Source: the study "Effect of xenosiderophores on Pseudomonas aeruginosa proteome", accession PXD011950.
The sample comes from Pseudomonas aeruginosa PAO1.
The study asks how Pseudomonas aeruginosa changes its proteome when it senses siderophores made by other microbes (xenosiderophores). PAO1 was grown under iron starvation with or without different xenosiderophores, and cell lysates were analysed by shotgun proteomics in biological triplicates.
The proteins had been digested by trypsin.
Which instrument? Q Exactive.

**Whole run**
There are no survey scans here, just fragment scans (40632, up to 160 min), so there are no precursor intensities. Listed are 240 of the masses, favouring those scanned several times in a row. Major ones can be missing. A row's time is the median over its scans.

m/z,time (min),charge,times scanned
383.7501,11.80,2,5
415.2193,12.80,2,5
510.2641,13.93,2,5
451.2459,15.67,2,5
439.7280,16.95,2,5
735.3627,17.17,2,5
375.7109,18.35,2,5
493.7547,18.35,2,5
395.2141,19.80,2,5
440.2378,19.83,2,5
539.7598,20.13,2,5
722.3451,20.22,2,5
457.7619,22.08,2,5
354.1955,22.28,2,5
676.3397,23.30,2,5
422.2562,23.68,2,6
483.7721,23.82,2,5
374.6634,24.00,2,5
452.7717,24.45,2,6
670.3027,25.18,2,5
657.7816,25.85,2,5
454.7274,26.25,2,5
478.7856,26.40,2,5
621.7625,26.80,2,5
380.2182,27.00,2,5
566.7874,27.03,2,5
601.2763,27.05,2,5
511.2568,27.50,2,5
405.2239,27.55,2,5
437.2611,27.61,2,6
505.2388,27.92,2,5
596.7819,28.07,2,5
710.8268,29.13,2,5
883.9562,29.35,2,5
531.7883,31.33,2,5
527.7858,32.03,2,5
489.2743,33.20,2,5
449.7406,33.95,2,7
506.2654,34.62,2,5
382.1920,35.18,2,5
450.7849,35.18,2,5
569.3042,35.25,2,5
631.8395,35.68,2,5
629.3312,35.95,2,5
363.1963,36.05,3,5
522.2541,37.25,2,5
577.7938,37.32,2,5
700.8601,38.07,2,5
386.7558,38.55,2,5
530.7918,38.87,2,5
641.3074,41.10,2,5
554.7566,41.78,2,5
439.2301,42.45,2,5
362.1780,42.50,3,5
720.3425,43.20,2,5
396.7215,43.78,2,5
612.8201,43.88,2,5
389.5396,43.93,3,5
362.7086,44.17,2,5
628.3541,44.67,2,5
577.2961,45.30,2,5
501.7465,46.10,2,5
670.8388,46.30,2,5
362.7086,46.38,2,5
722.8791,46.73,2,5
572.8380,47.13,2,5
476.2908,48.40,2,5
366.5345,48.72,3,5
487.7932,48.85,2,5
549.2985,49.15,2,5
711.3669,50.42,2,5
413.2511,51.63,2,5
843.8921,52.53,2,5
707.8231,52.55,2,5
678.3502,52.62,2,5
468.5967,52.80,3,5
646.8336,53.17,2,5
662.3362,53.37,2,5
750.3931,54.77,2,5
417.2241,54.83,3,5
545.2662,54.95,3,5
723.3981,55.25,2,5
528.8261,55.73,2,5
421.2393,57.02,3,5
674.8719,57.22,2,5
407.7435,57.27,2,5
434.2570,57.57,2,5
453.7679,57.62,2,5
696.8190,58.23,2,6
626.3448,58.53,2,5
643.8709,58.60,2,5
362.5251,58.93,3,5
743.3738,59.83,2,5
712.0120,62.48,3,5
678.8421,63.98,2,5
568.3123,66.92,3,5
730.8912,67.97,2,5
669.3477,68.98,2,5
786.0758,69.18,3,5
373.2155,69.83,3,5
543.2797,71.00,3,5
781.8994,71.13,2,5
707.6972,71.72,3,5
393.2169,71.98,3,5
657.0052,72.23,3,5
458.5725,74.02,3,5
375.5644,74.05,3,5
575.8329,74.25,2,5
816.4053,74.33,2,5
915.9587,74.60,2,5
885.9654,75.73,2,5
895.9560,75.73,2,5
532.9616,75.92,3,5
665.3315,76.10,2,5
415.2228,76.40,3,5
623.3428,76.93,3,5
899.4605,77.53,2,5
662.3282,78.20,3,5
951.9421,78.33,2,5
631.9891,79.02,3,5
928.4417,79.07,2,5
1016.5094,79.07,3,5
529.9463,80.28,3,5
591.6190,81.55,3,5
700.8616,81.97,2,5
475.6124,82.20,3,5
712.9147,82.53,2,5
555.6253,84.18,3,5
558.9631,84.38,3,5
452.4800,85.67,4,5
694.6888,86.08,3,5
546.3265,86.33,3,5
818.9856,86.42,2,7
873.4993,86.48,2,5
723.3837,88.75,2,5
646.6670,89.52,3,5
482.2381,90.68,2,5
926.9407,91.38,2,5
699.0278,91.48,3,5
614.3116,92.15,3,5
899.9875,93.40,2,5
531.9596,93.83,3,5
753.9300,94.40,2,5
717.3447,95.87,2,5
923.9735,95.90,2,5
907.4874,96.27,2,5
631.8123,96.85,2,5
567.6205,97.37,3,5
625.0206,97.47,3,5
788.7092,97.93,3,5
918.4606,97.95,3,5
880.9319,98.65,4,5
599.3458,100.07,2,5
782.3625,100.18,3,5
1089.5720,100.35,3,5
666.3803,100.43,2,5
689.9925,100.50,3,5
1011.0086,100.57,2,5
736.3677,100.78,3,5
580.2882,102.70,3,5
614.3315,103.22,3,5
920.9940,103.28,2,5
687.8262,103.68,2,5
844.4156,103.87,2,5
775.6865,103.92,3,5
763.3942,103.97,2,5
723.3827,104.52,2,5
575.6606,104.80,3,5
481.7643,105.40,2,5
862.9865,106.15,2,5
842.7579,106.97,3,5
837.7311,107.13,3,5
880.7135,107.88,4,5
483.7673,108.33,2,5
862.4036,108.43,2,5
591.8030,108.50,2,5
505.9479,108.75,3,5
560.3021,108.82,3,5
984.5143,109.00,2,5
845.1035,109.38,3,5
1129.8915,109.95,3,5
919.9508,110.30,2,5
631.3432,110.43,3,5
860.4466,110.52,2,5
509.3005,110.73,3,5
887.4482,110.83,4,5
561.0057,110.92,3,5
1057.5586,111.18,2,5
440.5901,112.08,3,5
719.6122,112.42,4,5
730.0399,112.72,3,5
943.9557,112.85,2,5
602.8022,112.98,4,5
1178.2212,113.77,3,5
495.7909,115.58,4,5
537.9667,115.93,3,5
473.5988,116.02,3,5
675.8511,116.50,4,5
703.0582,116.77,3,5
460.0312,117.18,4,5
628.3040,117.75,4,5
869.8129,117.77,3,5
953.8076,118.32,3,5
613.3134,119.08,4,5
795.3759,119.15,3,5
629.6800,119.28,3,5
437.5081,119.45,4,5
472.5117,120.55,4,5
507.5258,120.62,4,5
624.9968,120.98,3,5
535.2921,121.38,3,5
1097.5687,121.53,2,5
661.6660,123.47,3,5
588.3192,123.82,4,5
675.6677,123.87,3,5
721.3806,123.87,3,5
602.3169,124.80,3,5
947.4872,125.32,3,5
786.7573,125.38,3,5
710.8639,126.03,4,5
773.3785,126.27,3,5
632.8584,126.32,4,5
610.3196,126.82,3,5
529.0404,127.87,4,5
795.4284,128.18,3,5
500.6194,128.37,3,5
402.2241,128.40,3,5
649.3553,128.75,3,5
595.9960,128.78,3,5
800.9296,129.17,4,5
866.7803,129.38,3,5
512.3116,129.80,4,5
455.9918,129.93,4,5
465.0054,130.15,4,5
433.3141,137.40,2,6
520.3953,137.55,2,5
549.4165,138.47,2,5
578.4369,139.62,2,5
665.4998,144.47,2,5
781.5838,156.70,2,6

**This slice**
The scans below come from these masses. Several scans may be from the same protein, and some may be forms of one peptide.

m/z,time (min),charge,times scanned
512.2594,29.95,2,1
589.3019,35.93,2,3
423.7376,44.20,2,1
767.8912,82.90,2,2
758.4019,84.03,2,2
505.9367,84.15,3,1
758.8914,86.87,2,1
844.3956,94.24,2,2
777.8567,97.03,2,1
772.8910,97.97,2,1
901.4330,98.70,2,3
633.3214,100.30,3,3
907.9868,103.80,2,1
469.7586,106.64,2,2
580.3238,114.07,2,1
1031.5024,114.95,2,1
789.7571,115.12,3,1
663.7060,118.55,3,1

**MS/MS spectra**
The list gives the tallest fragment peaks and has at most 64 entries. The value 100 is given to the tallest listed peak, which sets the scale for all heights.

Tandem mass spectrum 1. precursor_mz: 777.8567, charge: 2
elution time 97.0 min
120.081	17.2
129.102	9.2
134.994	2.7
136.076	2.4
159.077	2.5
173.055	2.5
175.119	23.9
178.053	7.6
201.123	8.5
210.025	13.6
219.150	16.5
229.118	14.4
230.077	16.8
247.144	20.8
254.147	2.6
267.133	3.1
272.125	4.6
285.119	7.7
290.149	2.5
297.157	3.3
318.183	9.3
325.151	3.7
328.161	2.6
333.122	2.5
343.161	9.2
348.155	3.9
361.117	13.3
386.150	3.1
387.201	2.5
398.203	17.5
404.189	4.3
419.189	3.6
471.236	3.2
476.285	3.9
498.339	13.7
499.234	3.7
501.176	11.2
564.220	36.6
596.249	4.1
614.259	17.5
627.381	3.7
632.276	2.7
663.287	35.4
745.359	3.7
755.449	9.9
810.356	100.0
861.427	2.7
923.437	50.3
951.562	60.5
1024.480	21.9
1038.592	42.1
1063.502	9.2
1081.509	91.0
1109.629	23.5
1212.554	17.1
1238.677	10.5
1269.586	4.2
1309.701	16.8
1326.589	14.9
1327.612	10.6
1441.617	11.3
Peak annotations: {"810.356": "y6", "1081.509": "y9", "923.437": "y7", "564.220": "y4", "663.287": "y5", "175.119": "y1", "1024.480": "y8", "614.259": "b7-H2O", "120.081": "imm(F)", "1212.554": "y10", "230.077": "internal ND", "1326.589": "y12", "229.118": "b2", "361.117": "internal DGGM", "1441.617": "y13", "1063.502": "y9-H2O", "343.161": "b4", "201.123": "a2", "404.189": "y3", "1269.586": "y11", "745.359": "b8", "325.151": "b4-H2O", "632.276": "b7", "173.055": "internal DG", "159.077": "internal GT", "290.149": "y2"}
Peptide: IDGGMGTIFVC[Carbamidomethyl]NDR
Estimated probability: 99%
Competing matches: none in contention
Source protein: Protein kinase domain-containing protein (PA4673.15, C6JW53)
Looks chimeric with: VFAEASPVQEPLLR (2+), giving b2 247.144, b3 318.183, y4 498.339, y5 627.381, y8 951.562, y9 1038.592, y10 1109.629, y11 1238.677

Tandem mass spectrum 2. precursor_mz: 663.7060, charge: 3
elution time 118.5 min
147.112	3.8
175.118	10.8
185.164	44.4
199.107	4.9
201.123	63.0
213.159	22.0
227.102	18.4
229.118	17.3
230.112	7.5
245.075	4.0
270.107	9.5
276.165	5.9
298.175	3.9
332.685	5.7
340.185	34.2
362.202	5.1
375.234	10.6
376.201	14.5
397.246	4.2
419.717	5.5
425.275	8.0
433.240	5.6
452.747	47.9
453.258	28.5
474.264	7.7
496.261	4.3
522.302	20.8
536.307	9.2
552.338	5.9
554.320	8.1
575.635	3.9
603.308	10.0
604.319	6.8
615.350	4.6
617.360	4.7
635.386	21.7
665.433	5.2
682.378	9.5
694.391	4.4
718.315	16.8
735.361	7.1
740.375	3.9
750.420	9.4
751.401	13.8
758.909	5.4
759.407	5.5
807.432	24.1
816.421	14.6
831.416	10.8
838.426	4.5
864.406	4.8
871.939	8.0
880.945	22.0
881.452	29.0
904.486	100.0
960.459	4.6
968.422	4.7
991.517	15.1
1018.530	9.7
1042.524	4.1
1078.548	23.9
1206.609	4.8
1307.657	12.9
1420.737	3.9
Peak annotations: -
Peptide: no confident match

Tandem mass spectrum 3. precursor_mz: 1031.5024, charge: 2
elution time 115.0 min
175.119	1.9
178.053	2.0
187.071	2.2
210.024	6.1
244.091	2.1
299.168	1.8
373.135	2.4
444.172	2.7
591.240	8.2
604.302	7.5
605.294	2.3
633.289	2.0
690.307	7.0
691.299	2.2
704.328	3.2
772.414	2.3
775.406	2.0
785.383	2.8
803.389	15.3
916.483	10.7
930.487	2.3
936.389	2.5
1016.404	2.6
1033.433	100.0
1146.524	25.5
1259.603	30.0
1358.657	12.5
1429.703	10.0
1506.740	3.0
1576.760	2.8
Peak annotations: {"1033.433": "y9", "1259.603": "y11", "1146.524": "y10", "803.389": "b8", "1358.657": "y12", "916.483": "b9", "1429.703": "y13", "604.302": "y5", "704.328": "b7", "785.383": "b8-H2O", "1576.760": "y14", "1016.404": "y9-NH3", "936.389": "y8", "373.135": "internal DEQ", "605.294": "a6", "187.071": "internal GE", "244.091": "internal GGE", "633.289": "b6", "175.119": "y1"}
Peptide: IGGEEFAVLLPGC[Carbamidomethyl]DEQTAR
Estimated probability: 99%
Competing matches: none in contention
Source protein: Diguanylate cyclase (PA0290, Q9I6K0)

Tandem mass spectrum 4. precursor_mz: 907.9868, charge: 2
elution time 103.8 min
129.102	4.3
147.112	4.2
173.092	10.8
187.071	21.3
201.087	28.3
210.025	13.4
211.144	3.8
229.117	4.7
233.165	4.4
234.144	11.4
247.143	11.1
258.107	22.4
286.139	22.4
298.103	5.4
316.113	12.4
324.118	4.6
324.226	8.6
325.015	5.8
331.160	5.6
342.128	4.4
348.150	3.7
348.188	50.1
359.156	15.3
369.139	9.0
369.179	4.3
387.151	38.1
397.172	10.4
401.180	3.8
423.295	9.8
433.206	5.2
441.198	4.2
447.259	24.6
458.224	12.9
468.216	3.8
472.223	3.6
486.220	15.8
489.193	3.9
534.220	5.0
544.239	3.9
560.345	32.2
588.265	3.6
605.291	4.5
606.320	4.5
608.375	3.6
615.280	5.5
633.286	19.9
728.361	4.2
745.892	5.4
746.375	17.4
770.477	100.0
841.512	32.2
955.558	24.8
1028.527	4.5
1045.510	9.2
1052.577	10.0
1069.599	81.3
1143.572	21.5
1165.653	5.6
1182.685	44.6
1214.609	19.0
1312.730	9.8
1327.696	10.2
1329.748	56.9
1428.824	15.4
Peak annotations: {"770.477": "y7", "1069.599": "y10", "1329.748": "y12", "348.188": "y3", "1182.685": "y11", "387.151": "b4", "841.512": "y8", "560.345": "y5", "201.087": "b2", "955.558": "y9", "447.259": "y4", "258.107": "b3", "286.139": "internal GEV", "187.071": "internal EG", "633.286": "b6", "746.375": "b7", "486.220": "b5", "1428.824": "y13", "359.156": "a4", "458.224": "a5", "316.113": "internal EGE", "234.144": "y2", "247.143": "internal VF", "173.092": "a2", "1052.577": "y10-NH3", "1312.730": "y12-NH3", "423.295": "internal PILV", "1045.510": "b10", "369.139": "b4-H2O", "324.226": "internal PIL", "1165.653": "y11-NH3", "331.160": "y3-NH3", "615.280": "b6-H2O", "298.103": "internal EGE-H2O", "433.206": "internal GEVF", "229.117": "internal EV", "605.291": "a6", "129.102": "y1-H2O", "728.361": "b7-H2O", "147.112": "y1", "468.216": "b5-H2O", "211.144": "internal PI"}
Peptide: AEGEVFINNAPILVNSK
Estimated probability: 99%
Competing matches: none in contention
Source protein: Protein kinase domain-containing protein (PA4673.15, C6JW53)

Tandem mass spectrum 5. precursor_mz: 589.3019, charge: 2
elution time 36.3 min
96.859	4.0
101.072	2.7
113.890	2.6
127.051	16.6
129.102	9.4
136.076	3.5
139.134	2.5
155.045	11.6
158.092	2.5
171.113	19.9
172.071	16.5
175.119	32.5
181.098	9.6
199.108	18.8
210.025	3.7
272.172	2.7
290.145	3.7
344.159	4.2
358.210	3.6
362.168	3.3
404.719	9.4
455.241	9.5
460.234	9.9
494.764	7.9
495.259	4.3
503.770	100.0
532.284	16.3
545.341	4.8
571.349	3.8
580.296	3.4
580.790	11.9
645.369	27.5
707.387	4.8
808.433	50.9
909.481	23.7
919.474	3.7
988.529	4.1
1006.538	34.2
Peak annotations: {"503.770": "y8²⁺", "808.433": "y6", "1006.538": "y8", "175.119": "y1", "645.369": "y5", "909.481": "y7", "171.113": "internal PT-CO", "199.108": "internal PT", "172.071": "b2", "532.284": "y4", "580.790": "parent-NH3²⁺", "155.045": "b2-NH3", "181.098": "internal PT-H2O", "455.241": "y7²⁺", "404.719": "y6²⁺", "494.764": "y8-H2O²⁺", "495.259": "y8-NH3²⁺", "988.529": "y8-H2O", "290.145": "y2", "136.076": "imm(Y)", "580.296": "parent-H2O²⁺", "158.092": "y1-NH3"}
Peptide: GNPTYLNKDR
Estimated probability: 99%
Competing matches: none in contention
Source protein: Protein kinase domain-containing protein (PA4673.15, C6JW53)

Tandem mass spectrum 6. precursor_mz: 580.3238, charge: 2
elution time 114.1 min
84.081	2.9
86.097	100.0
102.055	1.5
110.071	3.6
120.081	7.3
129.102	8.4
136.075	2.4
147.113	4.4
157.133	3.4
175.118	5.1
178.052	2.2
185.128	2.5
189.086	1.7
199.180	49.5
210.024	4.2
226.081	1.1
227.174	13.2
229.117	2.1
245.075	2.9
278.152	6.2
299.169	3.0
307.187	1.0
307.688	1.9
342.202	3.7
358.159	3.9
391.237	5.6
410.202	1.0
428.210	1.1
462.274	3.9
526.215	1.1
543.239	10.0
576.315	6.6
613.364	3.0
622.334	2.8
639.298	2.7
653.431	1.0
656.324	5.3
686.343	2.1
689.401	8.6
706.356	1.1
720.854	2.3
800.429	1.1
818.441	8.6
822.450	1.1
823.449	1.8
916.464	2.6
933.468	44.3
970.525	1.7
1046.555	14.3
Peak annotations: {"86.097": "imm(L/I)", "199.180": "a2", "933.468": "y8", "1046.555": "y9", "227.174": "b2", "818.441": "y7", "689.401": "y6", "129.102": "y1-H2O", "576.315": "y5", "278.152": "y2", "391.237": "y3", "147.113": "y1", "462.274": "y4", "358.159": "internal LDE", "342.202": "b3", "157.133": "internal AL-CO", "299.169": "internal LNA", "84.081": "imm(K-NH3)", "245.075": "internal DE", "185.128": "internal AL", "229.117": "internal LD", "102.055": "imm(E)", "800.429": "y7-H2O", "428.210": "internal ELNA"}
Peptide: ILDELNALMK
Estimated probability: 99%
Competing matches: none in contention
Source protein: Protein kinase domain-containing protein (PA4673.15, C6JW53)

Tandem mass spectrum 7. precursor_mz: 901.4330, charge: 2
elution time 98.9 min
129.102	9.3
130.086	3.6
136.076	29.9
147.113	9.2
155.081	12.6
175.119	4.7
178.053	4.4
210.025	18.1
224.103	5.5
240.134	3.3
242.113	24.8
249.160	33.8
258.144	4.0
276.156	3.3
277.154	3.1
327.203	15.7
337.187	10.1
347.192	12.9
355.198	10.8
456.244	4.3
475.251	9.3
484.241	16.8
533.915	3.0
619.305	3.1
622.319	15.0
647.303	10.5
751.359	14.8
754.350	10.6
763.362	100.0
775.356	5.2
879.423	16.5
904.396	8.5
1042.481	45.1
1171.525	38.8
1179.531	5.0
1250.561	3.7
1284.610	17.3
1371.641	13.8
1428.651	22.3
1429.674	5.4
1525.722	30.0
Peak annotations: {"763.362": "y13²⁺", "1042.481": "y8", "1171.525": "y9", "249.160": "a2", "1525.722": "y13", "136.076": "imm(Y)", "242.113": "internal PGS", "1428.651": "y12", "1284.610": "y10", "484.241": "internal PGSLE", "879.423": "y7", "622.319": "y5", "751.359": "y6", "1371.641": "y11", "347.192": "y3", "155.081": "internal PG", "355.198": "internal PGSL", "754.350": "y13-H2O²⁺", "647.303": "internal PGSLEY", "475.251": "y4", "129.102": "y1-H2O", "147.113": "y1", "224.103": "internal PGS-H2O", "258.144": "y2-H2O", "130.086": "y1-NH3", "276.156": "y2", "277.154": "b2"}
Peptide: LYPGSLEYQEFQAEK
Estimated probability: 99%
Competing matches: none in contention
Source protein: Type IV pilus assembly protein PilF (pilF, Q9HXJ2)

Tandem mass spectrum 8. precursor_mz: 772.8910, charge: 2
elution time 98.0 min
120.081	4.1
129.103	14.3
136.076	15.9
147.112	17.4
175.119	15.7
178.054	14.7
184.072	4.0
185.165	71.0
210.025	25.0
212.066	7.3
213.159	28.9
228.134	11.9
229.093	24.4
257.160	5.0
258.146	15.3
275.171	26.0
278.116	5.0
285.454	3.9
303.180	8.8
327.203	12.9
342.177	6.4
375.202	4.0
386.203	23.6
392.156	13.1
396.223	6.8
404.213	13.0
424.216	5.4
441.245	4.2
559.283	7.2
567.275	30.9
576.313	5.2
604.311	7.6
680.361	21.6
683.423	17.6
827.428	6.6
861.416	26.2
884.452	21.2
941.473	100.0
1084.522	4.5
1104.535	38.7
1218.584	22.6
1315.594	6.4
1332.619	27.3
Peak annotations: {"941.473": "y8", "185.165": "a2", "1104.535": "y9", "567.275": "y4", "213.159": "b2", "1332.619": "y11", "275.171": "y2", "229.093": "internal NN", "386.203": "y3-H2O", "1218.584": "y10", "680.361": "y5", "884.452": "y7", "147.112": "y1", "136.076": "imm(Y)", "258.146": "y2-NH3", "129.103": "y1-H2O", "392.156": "internal NNY", "404.213": "y3", "327.203": "b3", "228.134": "internal LN", "604.311": "b5", "827.428": "y6", "1315.594": "y11-NH3", "342.177": "internal LNN", "424.216": "b4-NH3", "576.313": "a5", "257.160": "y2-H2O", "278.116": "internal NY", "441.245": "b4", "120.081": "imm(F)", "375.202": "internal GGFL"}
Peptide: VLNNYGGFLYEQK
Estimated probability: 99%
Competing matches: none in contention
Source protein: Type IV pilus assembly protein PilF (pilF, Q9HXJ2)

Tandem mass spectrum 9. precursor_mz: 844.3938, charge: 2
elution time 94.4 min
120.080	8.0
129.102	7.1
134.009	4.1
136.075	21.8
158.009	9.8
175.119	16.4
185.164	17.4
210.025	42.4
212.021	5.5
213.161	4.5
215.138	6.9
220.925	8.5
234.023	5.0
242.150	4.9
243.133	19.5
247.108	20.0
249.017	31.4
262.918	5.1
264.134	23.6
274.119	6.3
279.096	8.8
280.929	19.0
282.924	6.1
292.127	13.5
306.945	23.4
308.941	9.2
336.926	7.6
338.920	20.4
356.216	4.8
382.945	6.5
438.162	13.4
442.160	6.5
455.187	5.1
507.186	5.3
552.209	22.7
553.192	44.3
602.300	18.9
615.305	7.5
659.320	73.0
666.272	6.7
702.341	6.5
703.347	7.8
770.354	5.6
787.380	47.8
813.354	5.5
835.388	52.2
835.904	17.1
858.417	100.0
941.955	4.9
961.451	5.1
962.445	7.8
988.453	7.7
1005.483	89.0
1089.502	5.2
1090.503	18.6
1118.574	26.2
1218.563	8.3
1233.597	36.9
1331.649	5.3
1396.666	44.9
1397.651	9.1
Peak annotations: {"858.417": "y9", "1005.483": "y10", "659.320": "y7", "835.388": "parent-H2O²⁺", "787.380": "y8", "1396.666": "y13", "553.192": "b4-NH3", "1233.597": "y12", "1118.574": "y11", "264.134": "a2", "552.209": "b4-H2O", "136.075": "imm(Y)", "602.300": "y6", "175.119": "y1", "292.127": "b2", "438.162": "b3-NH3", "279.096": "internal YD", "120.080": "imm(F)", "988.453": "y10-NH3", "666.272": "b5-NH3", "442.160": "internal YYD", "274.119": "b2-H2O", "770.354": "y8-NH3", "813.354": "b6-NH3", "455.187": "b3"}
Peptide: QYYDLFAQGGGQNAR
Estimated probability: 99%
Competing matches: none in contention
Source protein: Type IV pilus assembly protein PilF (pilF, Q9HXJ2)

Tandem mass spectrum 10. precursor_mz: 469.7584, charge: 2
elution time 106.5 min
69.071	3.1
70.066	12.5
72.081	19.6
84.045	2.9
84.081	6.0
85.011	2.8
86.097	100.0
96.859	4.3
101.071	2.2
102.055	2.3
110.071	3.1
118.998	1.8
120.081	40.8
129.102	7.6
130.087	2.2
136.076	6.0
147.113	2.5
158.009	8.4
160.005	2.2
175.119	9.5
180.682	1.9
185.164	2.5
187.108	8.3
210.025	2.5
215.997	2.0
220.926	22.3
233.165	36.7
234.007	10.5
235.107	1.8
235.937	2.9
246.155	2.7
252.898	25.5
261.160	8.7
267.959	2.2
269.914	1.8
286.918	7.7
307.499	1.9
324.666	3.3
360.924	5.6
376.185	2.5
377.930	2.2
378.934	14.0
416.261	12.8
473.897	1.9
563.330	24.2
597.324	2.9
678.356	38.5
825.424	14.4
Peak annotations: {"86.097": "imm(L/I)", "120.081": "imm(F)", "678.356": "y6", "233.165": "a2", "563.330": "y5", "825.424": "y7", "416.261": "y4", "175.119": "y1", "261.160": "b2", "246.155": "y2", "376.185": "b3"}
Peptide: IFDFGLAR
Estimated probability: 99%
Competing matches: none in contention
Source protein: Protein kinase domain-containing protein (PA4673.15, C6JW53)

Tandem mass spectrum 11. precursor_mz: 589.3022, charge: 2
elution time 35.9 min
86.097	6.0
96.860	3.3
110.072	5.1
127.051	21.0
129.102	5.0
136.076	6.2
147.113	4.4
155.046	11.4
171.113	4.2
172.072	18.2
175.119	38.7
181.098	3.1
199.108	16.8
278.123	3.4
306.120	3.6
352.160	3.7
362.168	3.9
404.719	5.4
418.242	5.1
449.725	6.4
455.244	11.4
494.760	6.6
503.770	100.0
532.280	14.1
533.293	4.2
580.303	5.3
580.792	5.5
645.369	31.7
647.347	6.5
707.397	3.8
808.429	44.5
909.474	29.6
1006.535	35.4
Same precursor as scan 5 and at about the same time. Shared peaks include scan 5's y4, y5, y6, y6²⁺, y7, y7²⁺, y8 and y8²⁺.
Peak annotations: {"503.770": "y8²⁺", "808.429": "y6", "175.119": "y1", "1006.535": "y8", "645.369": "y5", "909.474": "y7", "172.072": "b2", "199.108": "internal PT", "532.280": "y4", "155.046": "b2-NH3", "455.244": "y7²⁺", "494.760": "y8-H2O²⁺", "136.076": "imm(Y)", "86.097": "imm(L/I)", "580.792": "parent-NH3²⁺", "404.719": "y6²⁺", "580.303": "parent-H2O²⁺", "418.242": "y3", "171.113": "internal PT-CO", "362.168": "internal PTY", "352.160": "b4-H2O", "181.098": "internal PT-H2O"}
Peptide: GNPTYLNKDR
Estimated probability: 99%
Competing matches: none in contention
Source protein: Protein kinase domain-containing protein (PA4673.15, C6JW53)

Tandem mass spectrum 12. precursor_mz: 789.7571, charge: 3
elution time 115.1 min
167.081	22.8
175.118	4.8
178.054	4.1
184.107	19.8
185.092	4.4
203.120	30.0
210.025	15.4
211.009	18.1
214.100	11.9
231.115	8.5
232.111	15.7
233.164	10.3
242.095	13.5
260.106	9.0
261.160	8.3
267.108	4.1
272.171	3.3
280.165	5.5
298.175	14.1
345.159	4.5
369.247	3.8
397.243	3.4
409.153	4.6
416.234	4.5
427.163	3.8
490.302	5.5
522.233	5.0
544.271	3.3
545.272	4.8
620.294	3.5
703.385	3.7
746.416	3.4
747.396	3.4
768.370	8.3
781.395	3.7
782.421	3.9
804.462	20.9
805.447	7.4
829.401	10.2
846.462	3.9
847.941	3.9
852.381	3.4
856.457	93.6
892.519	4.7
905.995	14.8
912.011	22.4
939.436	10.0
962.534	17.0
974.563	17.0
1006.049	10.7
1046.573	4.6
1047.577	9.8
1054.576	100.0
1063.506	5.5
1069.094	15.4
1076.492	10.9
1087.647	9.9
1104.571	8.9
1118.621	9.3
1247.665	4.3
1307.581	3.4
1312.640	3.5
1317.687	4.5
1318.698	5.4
Peak annotations: {"1054.576": "y18²⁺", "856.457": "y14²⁺", "962.534": "y16²⁺", "232.111": "a2", "905.995": "y15²⁺", "298.175": "internal PSL", "242.095": "b2-H2O", "1006.049": "y17²⁺", "260.106": "b2", "280.165": "internal PSL-H2O", "175.118": "y1", "892.519": "y7", "847.941": "y14-NH3²⁺", "427.163": "b4-NH3", "703.385": "y18³⁺", "397.243": "internal PSLV"}
Peptide: QMPSLVPPRPEQDQIVTYLR
Estimated probability: 90%
Competing matches: none in contention
Source protein: Restriction endonuclease subunit S (PA2734, Q9I0A8)
Looks chimeric with: MVGGVTPGKGGTTHLGLPVFNTVK (3+), giving b2 231.115, b4 345.159, b6 545.272, y7 804.462, y9 974.563, y10 1087.647

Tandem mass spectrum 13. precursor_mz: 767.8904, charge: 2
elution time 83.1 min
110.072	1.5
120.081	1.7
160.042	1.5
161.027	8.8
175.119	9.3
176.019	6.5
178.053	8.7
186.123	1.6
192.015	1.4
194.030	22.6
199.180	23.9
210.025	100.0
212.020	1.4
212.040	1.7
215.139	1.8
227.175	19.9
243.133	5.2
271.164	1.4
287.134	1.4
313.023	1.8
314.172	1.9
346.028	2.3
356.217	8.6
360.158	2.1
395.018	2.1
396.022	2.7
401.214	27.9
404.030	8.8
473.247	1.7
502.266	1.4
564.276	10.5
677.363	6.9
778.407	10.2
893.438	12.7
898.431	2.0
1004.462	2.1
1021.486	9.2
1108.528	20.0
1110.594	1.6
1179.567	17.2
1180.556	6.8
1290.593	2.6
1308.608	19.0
Peak annotations: {"401.214": "y3", "199.180": "a2", "1108.528": "y9", "227.175": "b2", "1308.608": "y11", "1179.567": "y10", "893.438": "y7", "564.276": "y4", "778.407": "y6", "175.119": "y1", "1021.486": "y8", "356.217": "b3", "677.363": "y5", "243.133": "internal LE", "1290.593": "y11-H2O", "1004.462": "y8-NH3", "314.172": "internal LEA", "215.139": "internal TL", "287.134": "y2-NH3"}
Peptide: LLEASQDTLYPER
Estimated probability: 99%
Competing matches: none in contention
Source protein: Type IV pilus assembly protein PilF (pilF, Q9HXJ2)

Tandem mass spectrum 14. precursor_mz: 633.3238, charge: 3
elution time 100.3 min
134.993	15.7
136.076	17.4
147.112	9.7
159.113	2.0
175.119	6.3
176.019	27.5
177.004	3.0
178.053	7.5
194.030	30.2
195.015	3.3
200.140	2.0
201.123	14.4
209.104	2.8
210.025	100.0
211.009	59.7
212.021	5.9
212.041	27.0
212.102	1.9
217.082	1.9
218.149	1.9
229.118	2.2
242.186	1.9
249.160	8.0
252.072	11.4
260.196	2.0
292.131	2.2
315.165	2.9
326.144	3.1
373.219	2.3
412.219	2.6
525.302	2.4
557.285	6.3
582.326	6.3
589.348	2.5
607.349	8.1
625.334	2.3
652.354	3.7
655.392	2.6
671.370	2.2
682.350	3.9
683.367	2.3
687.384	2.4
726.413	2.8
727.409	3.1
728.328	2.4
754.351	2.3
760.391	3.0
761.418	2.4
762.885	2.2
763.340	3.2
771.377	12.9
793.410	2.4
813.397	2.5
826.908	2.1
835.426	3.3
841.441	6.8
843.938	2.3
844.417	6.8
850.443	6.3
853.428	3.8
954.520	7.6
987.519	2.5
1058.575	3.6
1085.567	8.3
Peak annotations: {"201.123": "a2", "771.377": "y13²⁺", "147.112": "y1", "1085.567": "y9", "954.520": "y8", "841.441": "y7", "557.285": "y14³⁺", "682.350": "b6", "835.426": "y14²⁺", "763.340": "b13²⁺", "726.413": "y6", "412.219": "y7-H2O²⁺", "813.397": "b7", "589.348": "y5", "229.118": "b2", "826.908": "y14-NH3²⁺", "260.196": "y2", "242.186": "y2-H2O"}
Peptide: DIKPNNMMLDHESIIK
Estimated probability: 99%
Competing matches: none in contention
Source protein: Protein kinase domain-containing protein (PA4673.15, C6JW53)

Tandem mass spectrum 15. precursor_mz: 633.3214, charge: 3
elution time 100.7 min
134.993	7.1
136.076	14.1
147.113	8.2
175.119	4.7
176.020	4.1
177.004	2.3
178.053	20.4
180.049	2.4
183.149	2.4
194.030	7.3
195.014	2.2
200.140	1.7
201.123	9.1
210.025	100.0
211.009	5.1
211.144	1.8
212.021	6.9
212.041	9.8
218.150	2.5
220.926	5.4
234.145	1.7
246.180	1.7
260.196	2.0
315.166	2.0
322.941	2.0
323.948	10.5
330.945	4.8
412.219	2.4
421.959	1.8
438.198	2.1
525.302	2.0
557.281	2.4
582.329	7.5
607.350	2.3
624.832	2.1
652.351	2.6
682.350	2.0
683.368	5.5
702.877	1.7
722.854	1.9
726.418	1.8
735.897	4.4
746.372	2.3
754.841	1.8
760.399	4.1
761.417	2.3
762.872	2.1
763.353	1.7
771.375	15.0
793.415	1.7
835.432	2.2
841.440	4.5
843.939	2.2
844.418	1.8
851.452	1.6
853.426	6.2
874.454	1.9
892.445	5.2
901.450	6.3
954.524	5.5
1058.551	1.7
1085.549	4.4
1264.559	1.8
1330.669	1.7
Same precursor as scan 14 and at about the same time. Shared peaks include that scan's y2, y6, y7, y8, y9, y13²⁺, y14²⁺ and y14³⁺.
Peak annotations: {"771.375": "y13²⁺", "201.123": "a2", "147.113": "y1", "954.524": "y8", "841.440": "y7", "1085.549": "y9", "557.281": "y14³⁺", "412.219": "y7-H2O²⁺", "835.432": "y14²⁺", "762.872": "y13-NH3²⁺", "260.196": "y2", "682.350": "b6", "722.854": "y12²⁺", "726.418": "y6", "754.841": "b13-NH3²⁺", "763.353": "b13²⁺", "1330.669": "y11"}
Peptide: DIKPNNMMLDHESIIK
Estimated probability: 99%
Competing matches: none in contention
Source protein: Protein kinase domain-containing protein (PA4673.15, C6JW53)

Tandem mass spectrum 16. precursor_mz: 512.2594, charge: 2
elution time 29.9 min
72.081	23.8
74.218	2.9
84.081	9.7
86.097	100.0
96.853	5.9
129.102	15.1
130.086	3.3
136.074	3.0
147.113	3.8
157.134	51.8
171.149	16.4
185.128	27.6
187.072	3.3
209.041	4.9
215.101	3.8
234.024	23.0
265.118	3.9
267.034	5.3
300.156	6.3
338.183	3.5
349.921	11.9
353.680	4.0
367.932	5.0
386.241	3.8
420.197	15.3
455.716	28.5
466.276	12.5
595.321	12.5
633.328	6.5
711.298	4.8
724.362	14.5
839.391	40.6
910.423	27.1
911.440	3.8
Peak annotations: {"86.097": "imm(L/I)", "157.134": "a2", "839.391": "y6", "455.716": "y7²⁺", "185.128": "b2", "910.423": "y7", "420.197": "y6²⁺", "129.102": "y1-H2O", "724.362": "y5", "466.276": "y3", "595.321": "y4", "84.081": "imm(K-NH3)", "300.156": "b3", "353.680": "y5-H2O²⁺", "147.113": "y1", "187.072": "internal AD", "130.086": "y1-NH3", "136.074": "imm(Y)"}
Peptide: LADEEYRK
Estimated probability: 99%
Competing matches: none in contention
Source protein: Type IV pilus assembly protein PilF (pilF, Q9HXJ2)

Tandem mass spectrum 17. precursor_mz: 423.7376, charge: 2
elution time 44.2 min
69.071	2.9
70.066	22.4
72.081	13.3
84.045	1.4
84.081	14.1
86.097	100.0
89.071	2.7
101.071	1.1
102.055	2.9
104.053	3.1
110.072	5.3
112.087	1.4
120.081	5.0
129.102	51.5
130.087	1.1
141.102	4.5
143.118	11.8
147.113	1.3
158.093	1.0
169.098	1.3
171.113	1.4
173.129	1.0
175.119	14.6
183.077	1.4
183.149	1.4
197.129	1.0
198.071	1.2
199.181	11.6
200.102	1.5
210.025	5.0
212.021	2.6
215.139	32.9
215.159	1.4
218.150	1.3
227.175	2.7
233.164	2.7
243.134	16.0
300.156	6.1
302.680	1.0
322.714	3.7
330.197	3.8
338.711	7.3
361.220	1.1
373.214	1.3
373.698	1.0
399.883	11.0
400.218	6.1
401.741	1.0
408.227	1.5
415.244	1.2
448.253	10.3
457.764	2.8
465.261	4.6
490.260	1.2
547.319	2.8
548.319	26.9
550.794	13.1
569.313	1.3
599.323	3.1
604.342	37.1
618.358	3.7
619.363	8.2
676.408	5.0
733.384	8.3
Peak annotations: {"86.097": "imm(L/I)", "604.342": "y6", "215.139": "a2", "243.134": "b2", "175.119": "y1", "72.081": "imm(V)", "448.253": "y4", "733.384": "y7", "300.156": "b3", "102.055": "imm(E)", "547.319": "y5", "112.087": "imm(R-NH3)", "84.045": "imm(E-H2O)", "361.220": "y3", "158.093": "y1-NH3"}
Peptide: IEGVSSVR
Estimated probability: 99%
Competing matches: none in contention
Source protein: Probable transcriptional regulator (PA3965, Q9HX51)

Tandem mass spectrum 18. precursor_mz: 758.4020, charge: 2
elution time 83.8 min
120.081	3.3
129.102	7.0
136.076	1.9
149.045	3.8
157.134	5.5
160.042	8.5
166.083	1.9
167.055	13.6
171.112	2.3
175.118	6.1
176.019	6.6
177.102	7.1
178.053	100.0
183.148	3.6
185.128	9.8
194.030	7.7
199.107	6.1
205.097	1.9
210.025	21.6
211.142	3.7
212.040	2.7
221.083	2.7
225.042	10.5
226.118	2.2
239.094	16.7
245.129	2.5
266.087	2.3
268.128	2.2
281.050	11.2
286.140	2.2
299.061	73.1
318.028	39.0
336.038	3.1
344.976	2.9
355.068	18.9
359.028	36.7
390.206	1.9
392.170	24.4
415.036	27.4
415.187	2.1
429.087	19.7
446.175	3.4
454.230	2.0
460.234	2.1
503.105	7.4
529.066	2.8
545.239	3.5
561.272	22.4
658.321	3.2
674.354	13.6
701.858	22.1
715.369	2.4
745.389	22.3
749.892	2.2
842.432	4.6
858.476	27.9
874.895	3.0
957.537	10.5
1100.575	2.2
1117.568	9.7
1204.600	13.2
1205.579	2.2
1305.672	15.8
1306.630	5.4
Peak annotations: {"858.476": "y8", "561.272": "y5", "745.389": "y7", "701.858": "y13²⁺", "1305.672": "y12", "674.354": "y6", "1204.600": "y11", "957.537": "y9", "1117.568": "y10", "175.118": "y1", "842.432": "b8", "211.142": "b2", "183.148": "a2", "658.321": "b6", "268.128": "internal PTS-H2O", "749.892": "parent-NH3²⁺", "286.140": "internal PTS", "390.206": "y3"}
Peptide: IPTSC[Carbamidomethyl]VLAIGNSQR
Estimated probability: 99%
Competing matches: none in contention
Source protein: Protein kinase domain-containing protein (PA4673.15, C6JW53)

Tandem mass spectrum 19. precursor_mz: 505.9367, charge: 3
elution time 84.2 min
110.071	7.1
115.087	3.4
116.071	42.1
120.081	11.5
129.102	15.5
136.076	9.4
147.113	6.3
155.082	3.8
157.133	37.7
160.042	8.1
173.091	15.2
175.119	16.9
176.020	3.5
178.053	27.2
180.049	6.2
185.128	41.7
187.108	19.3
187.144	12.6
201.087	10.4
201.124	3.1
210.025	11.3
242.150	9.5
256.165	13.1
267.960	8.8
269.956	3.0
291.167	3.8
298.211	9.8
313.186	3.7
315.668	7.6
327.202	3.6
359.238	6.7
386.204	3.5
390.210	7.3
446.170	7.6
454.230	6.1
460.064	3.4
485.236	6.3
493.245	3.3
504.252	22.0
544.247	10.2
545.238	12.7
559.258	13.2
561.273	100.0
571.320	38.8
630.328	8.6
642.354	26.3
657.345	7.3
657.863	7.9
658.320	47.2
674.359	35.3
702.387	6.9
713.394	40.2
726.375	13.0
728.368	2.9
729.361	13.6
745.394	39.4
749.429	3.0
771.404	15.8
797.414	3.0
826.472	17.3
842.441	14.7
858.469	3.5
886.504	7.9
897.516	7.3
The same neutral mass as scan 18, at another charge and at about the same time. The peaks in common include that scan's b6, b8, y1, y3, y5, y6, y7 and y8.
Peak annotations: {"561.273": "y5", "658.320": "b6", "745.394": "y7", "674.359": "y6", "504.252": "y4", "175.119": "y1", "771.404": "b7", "842.441": "b8", "559.258": "b5", "545.238": "internal PTSC[Carbamidomethyl]V", "544.247": "y5-NH3", "298.211": "internal LAI", "242.150": "internal AIG", "630.328": "a6", "446.170": "internal PTSC[Carbamidomethyl]", "390.210": "y3", "858.469": "y8", "728.368": "y7-NH3"}
Peptide: IPTSC[Carbamidomethyl]VLAIGNSQR
Estimated probability: 99%
Competing matches: none in contention
Source protein: Protein kinase domain-containing protein (PA4673.15, C6JW53)

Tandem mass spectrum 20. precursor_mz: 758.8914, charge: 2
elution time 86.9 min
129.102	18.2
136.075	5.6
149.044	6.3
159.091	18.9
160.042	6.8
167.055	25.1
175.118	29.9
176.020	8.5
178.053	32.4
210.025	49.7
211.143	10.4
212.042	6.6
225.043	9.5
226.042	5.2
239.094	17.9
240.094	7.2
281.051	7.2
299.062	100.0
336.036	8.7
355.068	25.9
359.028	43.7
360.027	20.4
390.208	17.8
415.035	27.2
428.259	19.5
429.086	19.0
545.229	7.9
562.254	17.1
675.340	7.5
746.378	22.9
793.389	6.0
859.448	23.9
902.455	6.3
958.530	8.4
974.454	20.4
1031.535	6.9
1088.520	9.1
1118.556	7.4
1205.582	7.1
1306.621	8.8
Compared with scan 18, this peptide measures about 0.98 Da heavier. Recurring here: scan 18's b2, y1 and y3. Moved by the same mass: that scan's y5 to 562.254, y6 to 675.340, y7 to 746.378, y8 to 859.448, y9 to 958.530.
Peak annotations: {"175.118": "y1", "859.448": "y8", "746.378": "y7", "390.208": "y3", "562.254": "y5", "211.143": "b2", "1306.621": "y12", "958.530": "y9", "545.229": "y5-NH3", "675.340": "y6", "1118.556": "y10", "1205.582": "y11"}
Peptide: IPTSC[Carbamidomethyl]VLAIGN[Deamidated]SQR
Estimated probability: 95%
Competing matches: none in contention
Source protein: Protein kinase domain-containing protein (PA4673.15, C6JW53)

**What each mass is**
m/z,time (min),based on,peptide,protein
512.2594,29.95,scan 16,LADEEYRK,pilF
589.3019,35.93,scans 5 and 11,GNPTYLNKDR,Protein kinase domain-containing protein (C6JW53)
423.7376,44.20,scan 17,IEGVSSVR,Probable transcriptional regulator (Q9HX51)
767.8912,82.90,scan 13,LLEASQDTLYPER,pilF
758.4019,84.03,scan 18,IPTSC[Carbamidomethyl]VLAIGNSQR,Protein kinase domain-containing protein (C6JW53)
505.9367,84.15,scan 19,IPTSC[Carbamidomethyl]VLAIGNSQR,Protein kinase domain-containing protein (C6JW53)
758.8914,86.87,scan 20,IPTSC[Carbamidomethyl]VLAIGN[Deamidated]SQR,Protein kinase domain-containing protein (C6JW53)
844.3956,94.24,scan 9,QYYDLFAQGGGQNAR,pilF
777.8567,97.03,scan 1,IDGGMGTIFVC[Carbamidomethyl]NDR,Protein kinase domain-containing protein (C6JW53)
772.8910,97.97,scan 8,VLNNYGGFLYEQK,pilF
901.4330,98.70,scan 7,LYPGSLEYQEFQAEK,pilF
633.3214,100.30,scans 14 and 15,DIKPNNMMLDHESIIK,Protein kinase domain-containing protein (C6JW53)
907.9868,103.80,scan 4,AEGEVFINNAPILVNSK,Protein kinase domain-containing protein (C6JW53)
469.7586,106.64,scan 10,IFDFGLAR,Protein kinase domain-containing protein (C6JW53)
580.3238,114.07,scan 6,ILDELNALMK,Protein kinase domain-containing protein (C6JW53)
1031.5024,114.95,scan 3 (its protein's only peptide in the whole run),IGGEEFAVLLPGC[Carbamidomethyl]DEQTAR,Diguanylate cyclase (Q9I6K0) (rests on one peptide)
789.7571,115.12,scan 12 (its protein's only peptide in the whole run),QMPSLVPPRPEQDQIVTYLR,Restriction endonuclease subunit S (Q9I0A8) (rests on one peptide)
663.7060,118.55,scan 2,unknown,-

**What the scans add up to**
- Scans 1, 4, 5, 6, 10, 11, 14, 15, 18, 19 and 20: 7 peptides of Protein kinase domain-containing protein (PA4673.15, C6JW53). These scans cover residues 14-27, 47-56, 123-146, 264-273 and 300-330 of its 349 residues.
- Scans 7, 8, 9, 13 and 16: 5 peptides of Type IV pilus assembly protein PilF (pilF, Q9HXJ2). These scans cover residues 89-96, 107-119, 128-140, 196-210 and 238-252 of its 252 residues.